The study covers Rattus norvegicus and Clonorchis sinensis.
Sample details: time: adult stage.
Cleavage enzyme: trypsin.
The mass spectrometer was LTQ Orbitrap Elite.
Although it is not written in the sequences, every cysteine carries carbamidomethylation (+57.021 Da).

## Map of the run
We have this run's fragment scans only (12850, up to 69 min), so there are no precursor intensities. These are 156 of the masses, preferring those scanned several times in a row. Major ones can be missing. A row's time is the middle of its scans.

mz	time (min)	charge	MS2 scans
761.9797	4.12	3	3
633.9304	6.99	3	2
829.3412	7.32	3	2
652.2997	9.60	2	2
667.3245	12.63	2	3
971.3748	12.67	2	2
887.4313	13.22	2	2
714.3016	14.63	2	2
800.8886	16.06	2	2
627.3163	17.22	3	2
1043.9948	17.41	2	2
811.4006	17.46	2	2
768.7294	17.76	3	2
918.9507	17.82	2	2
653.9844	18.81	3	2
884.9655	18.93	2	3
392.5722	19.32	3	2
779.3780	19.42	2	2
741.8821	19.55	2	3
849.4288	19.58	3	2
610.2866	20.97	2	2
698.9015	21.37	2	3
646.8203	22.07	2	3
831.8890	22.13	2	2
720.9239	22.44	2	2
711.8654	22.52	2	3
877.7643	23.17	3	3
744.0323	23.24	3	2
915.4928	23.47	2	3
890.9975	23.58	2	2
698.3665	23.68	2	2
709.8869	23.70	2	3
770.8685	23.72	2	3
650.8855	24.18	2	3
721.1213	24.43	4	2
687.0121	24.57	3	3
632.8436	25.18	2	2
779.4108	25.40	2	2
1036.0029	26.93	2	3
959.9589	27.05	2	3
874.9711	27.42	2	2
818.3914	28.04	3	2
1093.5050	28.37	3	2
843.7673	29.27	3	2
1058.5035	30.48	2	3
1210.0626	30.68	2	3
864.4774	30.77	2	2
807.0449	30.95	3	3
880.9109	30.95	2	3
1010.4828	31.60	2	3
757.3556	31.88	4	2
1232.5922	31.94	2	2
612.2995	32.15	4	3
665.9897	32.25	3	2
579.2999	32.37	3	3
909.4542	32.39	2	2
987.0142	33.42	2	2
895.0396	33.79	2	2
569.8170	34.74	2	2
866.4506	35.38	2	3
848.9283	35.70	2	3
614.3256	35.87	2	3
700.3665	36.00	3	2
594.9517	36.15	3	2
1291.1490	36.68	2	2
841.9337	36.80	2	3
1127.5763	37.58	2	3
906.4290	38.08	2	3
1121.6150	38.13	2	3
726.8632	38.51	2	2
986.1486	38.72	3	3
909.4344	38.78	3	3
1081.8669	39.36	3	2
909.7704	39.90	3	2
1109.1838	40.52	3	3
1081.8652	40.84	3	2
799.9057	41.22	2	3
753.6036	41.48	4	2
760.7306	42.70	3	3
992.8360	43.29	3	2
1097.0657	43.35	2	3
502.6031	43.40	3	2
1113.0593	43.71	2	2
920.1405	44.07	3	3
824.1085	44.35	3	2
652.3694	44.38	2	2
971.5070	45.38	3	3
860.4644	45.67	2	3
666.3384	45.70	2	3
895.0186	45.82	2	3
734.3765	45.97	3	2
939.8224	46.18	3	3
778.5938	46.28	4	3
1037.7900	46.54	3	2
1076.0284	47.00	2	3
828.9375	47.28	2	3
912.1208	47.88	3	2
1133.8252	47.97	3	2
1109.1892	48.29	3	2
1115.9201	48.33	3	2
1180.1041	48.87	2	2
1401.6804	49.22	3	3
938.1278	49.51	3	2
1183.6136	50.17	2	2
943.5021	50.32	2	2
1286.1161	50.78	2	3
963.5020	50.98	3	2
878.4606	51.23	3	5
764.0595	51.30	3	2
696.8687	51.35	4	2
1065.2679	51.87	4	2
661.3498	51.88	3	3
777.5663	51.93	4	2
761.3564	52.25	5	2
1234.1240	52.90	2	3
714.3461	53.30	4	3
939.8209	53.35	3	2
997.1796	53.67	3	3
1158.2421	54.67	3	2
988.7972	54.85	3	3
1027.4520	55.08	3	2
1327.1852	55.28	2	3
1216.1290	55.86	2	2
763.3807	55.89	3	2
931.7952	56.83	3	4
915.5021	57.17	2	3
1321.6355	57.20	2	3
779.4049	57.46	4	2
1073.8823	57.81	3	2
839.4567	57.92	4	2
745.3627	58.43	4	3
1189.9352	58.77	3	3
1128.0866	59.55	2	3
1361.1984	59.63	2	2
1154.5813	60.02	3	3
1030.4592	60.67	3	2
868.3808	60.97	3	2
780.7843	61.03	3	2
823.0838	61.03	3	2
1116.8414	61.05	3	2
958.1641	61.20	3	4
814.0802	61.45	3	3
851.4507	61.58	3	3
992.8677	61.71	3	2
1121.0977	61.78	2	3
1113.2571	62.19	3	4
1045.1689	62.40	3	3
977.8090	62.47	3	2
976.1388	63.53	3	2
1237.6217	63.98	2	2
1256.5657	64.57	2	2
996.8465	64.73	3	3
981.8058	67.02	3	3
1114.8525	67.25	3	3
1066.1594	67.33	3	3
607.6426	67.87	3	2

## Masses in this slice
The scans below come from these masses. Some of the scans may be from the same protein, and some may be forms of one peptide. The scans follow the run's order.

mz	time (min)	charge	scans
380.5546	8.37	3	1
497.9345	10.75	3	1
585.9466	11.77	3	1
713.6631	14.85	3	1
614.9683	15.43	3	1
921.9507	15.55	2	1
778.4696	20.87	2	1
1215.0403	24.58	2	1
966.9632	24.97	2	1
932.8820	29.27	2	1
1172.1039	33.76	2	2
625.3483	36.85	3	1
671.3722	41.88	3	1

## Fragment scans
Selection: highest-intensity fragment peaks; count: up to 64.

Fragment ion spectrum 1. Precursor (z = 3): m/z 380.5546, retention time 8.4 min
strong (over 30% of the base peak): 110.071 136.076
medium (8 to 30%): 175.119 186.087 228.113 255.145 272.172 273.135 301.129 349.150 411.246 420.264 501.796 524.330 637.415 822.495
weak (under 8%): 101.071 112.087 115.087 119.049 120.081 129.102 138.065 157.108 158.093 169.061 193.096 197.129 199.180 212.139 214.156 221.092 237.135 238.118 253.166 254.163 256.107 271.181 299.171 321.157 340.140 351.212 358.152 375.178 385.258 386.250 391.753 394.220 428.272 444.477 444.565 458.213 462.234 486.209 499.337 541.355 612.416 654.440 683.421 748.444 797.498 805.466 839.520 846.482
Candidates, best first:
1. HYGQLIRPR | 0.99
Source protein: Four and a half LIM domains protein 2 (CSKR_101671, A0A8T1M4X0)
Fragment matches:
  101.071 immonium Q
  110.071 immonium H
  112.087 immonium R-NH3
  136.076 immonium Y
  157.108 y1-H2O+
  158.093 y1-NH3+
  175.119 y1+
  186.087 internal GQ
  193.096 internal YG-CO
  221.092 internal YG
  254.163 y2-H2O+
  255.145 y2-NH3+
  271.181 y4++
  272.172 y2+
  273.135 a2+
  299.171 internal GQL
  301.129 b2+
  340.140 b3-H2O+
  349.150 internal YGQ
  358.152 b3+
  391.753 y6++
  411.246 y3-NH3+
  420.264 y7++
  428.272 y3+
  458.213 a4+
  462.234 internal YGQL
  486.209 b4+
  501.796 y8++
  524.330 y4-NH3+
  541.355 y4+
  637.415 y5-NH3+
  654.440 y5+
  822.495 y7-NH3+
  839.520 y7+

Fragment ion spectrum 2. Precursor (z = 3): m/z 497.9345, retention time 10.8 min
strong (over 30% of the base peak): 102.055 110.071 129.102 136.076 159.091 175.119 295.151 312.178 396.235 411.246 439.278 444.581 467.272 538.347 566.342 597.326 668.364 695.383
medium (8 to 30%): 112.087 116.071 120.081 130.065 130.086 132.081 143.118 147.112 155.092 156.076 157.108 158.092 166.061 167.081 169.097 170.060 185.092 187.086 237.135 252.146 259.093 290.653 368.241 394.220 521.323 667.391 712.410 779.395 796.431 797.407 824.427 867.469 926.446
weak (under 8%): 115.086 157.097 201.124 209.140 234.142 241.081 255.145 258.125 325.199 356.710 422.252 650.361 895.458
Candidates, best first:
1. RPAAAVEEAWVHR | 0.99
Source protein: Four and a half LIM domains protein 2 (CSKR_101671, A0A8T1M4X0)
Fragment matches:
  102.055 immonium E
  110.071 immonium H
  112.087 immonium R-NH3
  157.108 y1-H2O+
  158.092 y1-NH3+
  159.091 immonium W
  169.097 internal PA
  175.119 y1+
  234.142 b5++
  237.135 b2-NH3+
  241.081 internal EE-H2O
  258.125 internal AW
  259.093 internal EE
  290.653 y4-NH3++
  295.151 y2-NH3+
  312.178 y2+
  325.199 b3+
  368.241 a4+
  394.220 y3-NH3+
  396.235 b4+
  411.246 y3+
  439.278 a5+
  467.272 b5+
  538.347 a6+
  566.342 b6+
  597.326 y4+
  667.391 a7+
  668.364 y5+
  695.383 b7+
  779.395 y6-H2O+
  796.431 a8+
  797.407 y6+
  824.427 b8+
  867.469 a9+
  895.458 b9+
  926.446 y7+

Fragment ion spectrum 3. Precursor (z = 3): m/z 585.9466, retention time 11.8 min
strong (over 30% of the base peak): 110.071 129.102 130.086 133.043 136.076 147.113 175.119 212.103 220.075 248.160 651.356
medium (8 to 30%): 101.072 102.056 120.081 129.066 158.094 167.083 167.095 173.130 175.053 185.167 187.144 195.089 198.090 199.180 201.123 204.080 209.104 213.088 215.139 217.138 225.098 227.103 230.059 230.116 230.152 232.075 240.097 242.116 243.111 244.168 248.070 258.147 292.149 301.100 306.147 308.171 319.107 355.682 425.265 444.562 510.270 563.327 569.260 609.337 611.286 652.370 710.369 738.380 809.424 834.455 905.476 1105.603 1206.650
Candidates, best first:
1. CSACATSLADRPFATK | 0.99
Source protein: Four and a half LIM domains protein 2 (CSKR_101671, A0A8T1M4X0)
Fragment matches:
  120.081 immonium F
  129.102 y1-H2O+
  130.086 y1-NH3+
  133.043 a1+
  147.113 y1+
  220.075 a2+
  230.059 b2-H2O+
  230.152 y2-H2O+
  248.070 b2+
  248.160 y2+
  301.100 b3-H2O+
  319.107 b3+
  834.455 y7+
  905.476 y8+
  1105.603 y10+
  1206.650 y11+

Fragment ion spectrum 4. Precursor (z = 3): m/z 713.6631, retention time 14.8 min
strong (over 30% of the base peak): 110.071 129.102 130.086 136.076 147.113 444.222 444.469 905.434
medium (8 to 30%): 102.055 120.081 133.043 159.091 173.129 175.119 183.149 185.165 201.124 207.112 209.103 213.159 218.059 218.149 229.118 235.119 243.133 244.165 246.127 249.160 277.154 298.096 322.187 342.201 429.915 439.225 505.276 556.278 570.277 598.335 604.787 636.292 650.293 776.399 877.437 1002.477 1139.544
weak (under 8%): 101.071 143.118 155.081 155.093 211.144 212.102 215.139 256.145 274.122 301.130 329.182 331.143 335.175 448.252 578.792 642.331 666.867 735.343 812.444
Candidates, best first:
1. YILRDDEPHCLGCYEAK | 0.99
Source protein: Four and a half LIM domains protein 2 (CSKR_101671, A0A8T1M4X0)
Fragment matches:
  102.055 immonium E
  110.071 immonium H
  129.102 y1-H2O+
  130.086 y1-NH3+
  133.043 immonium C(cam)
  136.076 immonium Y
  147.113 y1+
  201.124 y2-NH3+
  218.059 internal GC
  218.149 y2+
  235.119 internal PH
  246.127 internal CL-CO
  249.160 a2+
  274.122 internal CL
  277.154 b2+
  298.096 internal HC
  329.182 y3-H2O+
  331.143 internal CLG
  570.277 b9++
  650.293 b10++
  735.343 b12++
  776.399 b6+
  877.437 a7+
  905.434 b7+
  1139.544 b9+

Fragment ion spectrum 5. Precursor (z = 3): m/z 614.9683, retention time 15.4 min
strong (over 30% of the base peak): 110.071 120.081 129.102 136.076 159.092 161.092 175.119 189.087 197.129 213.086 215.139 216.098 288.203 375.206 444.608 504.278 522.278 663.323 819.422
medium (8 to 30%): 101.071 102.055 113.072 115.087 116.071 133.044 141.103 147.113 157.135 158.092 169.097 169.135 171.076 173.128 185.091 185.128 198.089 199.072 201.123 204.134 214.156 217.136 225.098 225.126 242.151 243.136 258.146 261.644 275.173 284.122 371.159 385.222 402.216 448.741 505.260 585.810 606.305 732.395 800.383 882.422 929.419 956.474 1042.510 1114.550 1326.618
Candidates, best first:
1. TSSQLPDASHSLDSELR | 0.99
Source protein: Four and a half LIM domains protein 2 (CSKR_101671, A0A8T1M4X0)
Fragment matches:
  101.071 immonium Q
  102.055 immonium E
  110.071 immonium H
  158.092 y1-NH3+
  161.092 a2+
  171.076 b2-H2O+
  175.119 y1+
  189.087 b2+
  284.122 internal PDA
  288.203 y2+
  371.159 internal PDAS
  504.278 y4+
  732.395 y6+
  800.383 b8+
  819.422 y7+
  956.474 y8+
  1114.550 y10+
  1326.618 y12+

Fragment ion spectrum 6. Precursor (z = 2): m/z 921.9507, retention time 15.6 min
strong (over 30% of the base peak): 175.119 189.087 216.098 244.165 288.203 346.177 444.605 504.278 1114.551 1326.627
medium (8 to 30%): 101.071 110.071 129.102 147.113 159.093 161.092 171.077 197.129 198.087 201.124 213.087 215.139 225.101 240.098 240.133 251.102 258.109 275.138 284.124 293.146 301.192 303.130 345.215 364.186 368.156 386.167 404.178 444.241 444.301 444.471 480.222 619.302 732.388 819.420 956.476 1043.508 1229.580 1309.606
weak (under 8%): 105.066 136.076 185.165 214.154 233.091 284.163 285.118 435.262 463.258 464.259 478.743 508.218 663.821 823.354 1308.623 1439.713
Same neutral mass as scan 5, at another charge and at about the same time. Recurring here: scan 5's y1+, y2+, y4+, y6+, y7+, y8+, y10+ and y12+.
Candidates, best first:
1. TSSQLPDASHSLDSELR | 0.99
Source protein: Four and a half LIM domains protein 2 (CSKR_101671, A0A8T1M4X0)
Fragment matches:
  101.071 immonium Q
  110.071 immonium H
  161.092 a2+
  171.077 b2-H2O+
  175.119 y1+
  189.087 b2+
  198.087 internal SQ-H2O
  201.124 internal SL
  213.087 internal PD
  216.098 internal SQ
  258.109 b3-H2O+
  284.124 internal PDA
  285.118 internal SSQ-H2O
  288.203 y2+
  303.130 internal SSQ
  386.167 b4-H2O+
  404.178 b4+
  478.743 y8++
  504.278 y4+
  508.218 internal PDASH
  619.302 y5+
  663.821 y12++
  732.388 y6+
  819.420 y7+
  956.476 y8+
  1043.508 y9+
  1114.551 y10+
  1229.580 y11+
  1308.623 y12-H2O+
  1309.606 y12-NH3+
  1326.627 y12+
  1439.713 y13+

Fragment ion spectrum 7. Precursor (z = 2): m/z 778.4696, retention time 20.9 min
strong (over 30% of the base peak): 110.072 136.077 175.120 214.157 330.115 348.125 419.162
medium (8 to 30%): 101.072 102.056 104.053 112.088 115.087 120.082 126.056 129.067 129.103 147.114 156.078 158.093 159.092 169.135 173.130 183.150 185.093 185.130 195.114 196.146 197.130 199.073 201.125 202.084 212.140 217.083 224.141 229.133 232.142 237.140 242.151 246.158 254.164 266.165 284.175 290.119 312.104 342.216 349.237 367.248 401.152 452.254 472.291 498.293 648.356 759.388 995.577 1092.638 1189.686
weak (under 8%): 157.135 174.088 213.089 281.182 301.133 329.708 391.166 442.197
Candidates, best first: no peptide assigned

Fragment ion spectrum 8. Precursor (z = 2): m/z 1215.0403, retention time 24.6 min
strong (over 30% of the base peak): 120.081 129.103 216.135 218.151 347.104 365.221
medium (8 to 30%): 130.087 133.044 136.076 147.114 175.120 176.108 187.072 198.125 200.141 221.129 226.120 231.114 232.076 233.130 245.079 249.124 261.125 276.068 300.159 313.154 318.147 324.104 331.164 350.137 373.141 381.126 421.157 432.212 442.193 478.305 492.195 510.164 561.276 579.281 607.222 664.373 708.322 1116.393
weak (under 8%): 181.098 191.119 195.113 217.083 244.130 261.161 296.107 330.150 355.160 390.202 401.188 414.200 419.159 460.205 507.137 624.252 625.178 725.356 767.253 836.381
Candidates, best first:
1. FTSKDEQPYCADCYGELFAK | 0.90
Source protein: Four and a half LIM domains protein 2 (CSKR_101671, A0A8T1M4X0)
Fragment matches:
  120.081 immonium F
  129.103 y1-H2O+
  130.087 y1-NH3+
  133.044 immonium C(cam)
  136.076 immonium Y
  147.114 y1+
  200.141 y2-H2O+
  218.151 y2+
  221.129 a2+
  231.114 b2-H2O+
  249.124 b2+
  300.159 internal GEL
  313.154 internal SKD-H2O
  318.147 b3-H2O+
  331.164 internal SKD
  347.104 internal CAD
  350.137 internal YGE
  365.221 y3+
  373.141 internal DEQ
  381.126 internal CYG
  390.202 internal ELF
  421.157 internal PYC
  432.212 internal TSKD
  460.205 internal SKDE
  478.305 y4+
  492.195 internal PYCA
  507.137 internal CADC
  579.281 b5+
  607.222 internal PYCAD
  664.373 y6+
  708.322 b6+
  767.253 internal PYCADC
  836.381 b7+

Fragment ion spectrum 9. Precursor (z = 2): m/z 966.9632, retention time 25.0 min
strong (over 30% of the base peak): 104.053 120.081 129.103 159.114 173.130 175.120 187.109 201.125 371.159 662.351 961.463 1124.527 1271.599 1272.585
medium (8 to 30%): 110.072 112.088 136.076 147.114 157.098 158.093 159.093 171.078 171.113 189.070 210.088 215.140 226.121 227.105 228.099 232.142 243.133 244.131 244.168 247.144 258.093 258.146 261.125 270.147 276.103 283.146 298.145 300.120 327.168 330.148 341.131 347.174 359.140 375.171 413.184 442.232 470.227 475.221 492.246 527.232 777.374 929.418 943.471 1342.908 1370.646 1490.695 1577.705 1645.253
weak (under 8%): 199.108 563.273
Candidates, best first:
1. SVMGSTVFYPSDAVSTER | 0.98
Source protein: transketolase (CSKR_101225, A0A8T1MM34)
Fragment matches:
  104.053 immonium M
  112.088 immonium R-NH3
  120.081 immonium F
  136.076 immonium Y
  158.093 y1-NH3+
  159.114 a2+
  171.113 internal AV
  173.130 internal TV-CO
  175.120 y1+
  187.109 b2+
  189.070 internal MG
  201.125 internal TV
  247.144 internal VF
  258.093 internal MGS-H2O
  258.146 internal AVS
  261.125 internal YP
  276.103 internal MGS
  300.120 internal PSD
  347.174 a4+
  371.159 internal PSDA
  375.171 b4+
  470.227 internal PSDAV
  475.221 y4-NH3+
  492.246 y4+
  662.351 y6+
  777.374 y7+
  961.463 y9+
  1124.527 y10+
  1271.599 y11+

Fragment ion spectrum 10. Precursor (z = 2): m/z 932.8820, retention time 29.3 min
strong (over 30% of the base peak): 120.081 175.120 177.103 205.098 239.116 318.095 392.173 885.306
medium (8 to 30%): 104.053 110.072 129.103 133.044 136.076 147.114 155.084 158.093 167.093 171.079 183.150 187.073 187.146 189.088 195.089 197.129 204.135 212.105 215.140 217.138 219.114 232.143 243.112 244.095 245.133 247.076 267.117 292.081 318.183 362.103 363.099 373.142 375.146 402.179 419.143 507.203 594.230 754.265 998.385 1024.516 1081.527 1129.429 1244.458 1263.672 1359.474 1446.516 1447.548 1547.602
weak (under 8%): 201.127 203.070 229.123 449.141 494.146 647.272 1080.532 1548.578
Candidates, best first:
1. GFLTSDDMIMCSDCGR | 0.99
Source protein: Four and a half LIM domains protein 2 (CSKR_101671, A0A8T1M4X0)
Fragment matches:
  104.053 immonium M
  120.081 immonium F
  133.044 immonium C(cam)
  158.093 y1-NH3+
  171.079 internal TS-H2O
  175.120 y1+
  177.103 a2+
  187.146 internal LT-CO
  189.088 internal TS
  197.129 internal LT-H2O
  205.098 b2+
  215.140 internal LT
  217.138 internal MI-CO
  232.143 y2+
  245.133 internal MI
  247.076 internal DM
  292.081 internal MC
  318.095 internal SDD
  318.183 b3+
  362.103 internal DDM
  363.099 internal CSD
  375.146 y3-NH3+
  392.173 y3+
  419.143 internal TSDD
  507.203 y4+
  594.230 y5+
  754.265 y6+
  885.306 y7+
  998.385 y8+
  1129.429 y9+
  1244.458 y10+
  1359.474 y11+
  1446.516 y12+

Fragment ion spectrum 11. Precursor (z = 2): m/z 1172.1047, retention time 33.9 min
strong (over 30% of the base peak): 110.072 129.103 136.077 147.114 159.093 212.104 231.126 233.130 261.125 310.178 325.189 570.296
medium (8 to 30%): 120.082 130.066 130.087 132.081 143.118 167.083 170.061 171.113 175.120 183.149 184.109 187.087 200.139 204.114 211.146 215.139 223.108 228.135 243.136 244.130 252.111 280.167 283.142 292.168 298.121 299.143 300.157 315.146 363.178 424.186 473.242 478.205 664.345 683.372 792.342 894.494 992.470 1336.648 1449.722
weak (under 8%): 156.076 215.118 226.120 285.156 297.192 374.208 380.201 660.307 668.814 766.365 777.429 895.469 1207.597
Candidates, best first: unassigned

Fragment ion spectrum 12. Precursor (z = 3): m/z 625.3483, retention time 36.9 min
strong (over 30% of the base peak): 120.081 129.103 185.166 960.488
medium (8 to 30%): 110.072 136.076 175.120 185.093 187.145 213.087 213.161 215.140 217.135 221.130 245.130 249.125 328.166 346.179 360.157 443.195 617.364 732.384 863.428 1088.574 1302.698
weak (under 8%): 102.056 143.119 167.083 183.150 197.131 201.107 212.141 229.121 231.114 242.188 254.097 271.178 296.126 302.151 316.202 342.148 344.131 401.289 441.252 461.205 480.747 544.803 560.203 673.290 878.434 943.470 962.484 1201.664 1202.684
Candidates, best first:
1. VIDPFTIKPMDSELLR | 0.99
Source protein: transketolase (CSKR_101225, A0A8T1MM34)
Fragment matches:
  102.056 immonium E
  120.081 immonium F
  175.120 y1+
  185.093 internal DP-CO
  185.166 a2+
  187.145 internal TI-CO
  197.131 internal TI-H2O
  213.087 internal DP
  213.161 b2+
  215.140 internal TI
  217.135 internal PF-CO
  221.130 internal FT-CO
  229.121 internal ID
  231.114 internal FT-H2O
  242.188 internal IK
  245.130 internal PF
  249.125 internal FT
  271.178 y2-NH3+
  328.166 internal PFT-H2O
  344.131 internal PMD
  346.179 internal PFT
  360.157 internal DPF
  401.289 y3+
  461.205 internal DPFT
  480.747 y8++
  544.803 y9++
  560.203 internal PMDSE
  617.364 y5+
  673.290 internal PMDSEL
  732.384 y6+
  863.428 y7+
  943.470 y8-NH3+
  960.488 y8+
  1088.574 y9+
  1201.664 y10+
  1302.698 y11+

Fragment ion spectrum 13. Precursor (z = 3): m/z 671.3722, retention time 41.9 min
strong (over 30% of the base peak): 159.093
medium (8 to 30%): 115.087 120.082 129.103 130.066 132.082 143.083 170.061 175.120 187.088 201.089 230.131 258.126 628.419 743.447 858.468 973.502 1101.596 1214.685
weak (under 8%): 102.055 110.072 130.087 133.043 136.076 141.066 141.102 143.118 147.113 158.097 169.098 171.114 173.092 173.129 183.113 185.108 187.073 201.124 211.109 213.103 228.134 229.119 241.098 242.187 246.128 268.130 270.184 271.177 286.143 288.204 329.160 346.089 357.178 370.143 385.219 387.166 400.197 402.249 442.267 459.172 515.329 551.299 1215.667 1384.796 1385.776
Candidates, best first:
1. AAWAEVGLLKDDDLLNLR | 0.99
Source protein: transketolase (CSKR_101225, A0A8T1MM34)
Fragment matches:
  102.055 immonium E
  115.087 a2+
  143.083 b2+
  143.118 internal GL-CO
  159.093 immonium W
  171.114 internal GL
  173.092 internal AE-CO
  175.120 y1+
  201.089 internal AE
  201.124 internal EV-CO
  211.109 internal EV-H2O
  228.134 internal LN
  229.119 internal EV
  230.131 internal AW-CO
  242.187 internal LK
  258.126 internal AW
  268.130 internal EVG-H2O
  270.184 internal VGL
  271.177 y2-NH3+
  286.143 internal EVG
  288.204 y2+
  329.160 b3+
  346.089 internal DDD
  357.178 internal AEVG
  385.219 y3-NH3+
  387.166 internal WAE
  400.197 b4+
  402.249 y3+
  459.172 internal DDDL
  515.329 y4+
  551.299 y9++
  628.419 y5+
  743.447 y6+
  858.468 y7+
  973.502 y8+
  1101.596 y9+
  1214.685 y10+
  1384.796 y12+

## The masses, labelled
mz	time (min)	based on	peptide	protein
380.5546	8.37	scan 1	HYGQLIRPR	Four and a half LIM domains protein 2 (A0A8T1M4X0)
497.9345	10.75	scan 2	RPAAAVEEAWVHR	Four and a half LIM domains protein 2 (A0A8T1M4X0)
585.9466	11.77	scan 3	CSACATSLADRPFATK	Four and a half LIM domains protein 2 (A0A8T1M4X0)
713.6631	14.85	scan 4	YILRDDEPHCLGCYEAK	Four and a half LIM domains protein 2 (A0A8T1M4X0)
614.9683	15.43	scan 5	TSSQLPDASHSLDSELR	Four and a half LIM domains protein 2 (A0A8T1M4X0)
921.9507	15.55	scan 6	TSSQLPDASHSLDSELR	Four and a half LIM domains protein 2 (A0A8T1M4X0)
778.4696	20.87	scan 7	unknown	-
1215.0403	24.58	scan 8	FTSKDEQPYCADCYGELFAK	Four and a half LIM domains protein 2 (A0A8T1M4X0)
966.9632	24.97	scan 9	SVMGSTVFYPSDAVSTER	transketolase (A0A8T1MM34)
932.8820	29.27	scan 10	GFLTSDDMIMCSDCGR	Four and a half LIM domains protein 2 (A0A8T1M4X0)
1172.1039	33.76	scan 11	unknown	-
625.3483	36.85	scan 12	VIDPFTIKPMDSELLR	transketolase (A0A8T1MM34)
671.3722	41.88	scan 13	AAWAEVGLLKDDDLLNLR	transketolase (A0A8T1MM34)

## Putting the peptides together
- Scans 1, 2, 3, 4, 5, 6, 8 and 10: 7 peptides of Four and a half LIM domains protein 2 (CSKR_101671, A0A8T1M4X0). These scans cover residues 125-154, 256-264, 304-320, 353-368, 485-504 and 547-562 of its 562 residues.
- Scans 9, 12 and 13: 3 peptides of transketolase (CSKR_101225, A0A8T1MM34). These scans cover residues 79-96, 445-462 and 539-554 of its 635 residues.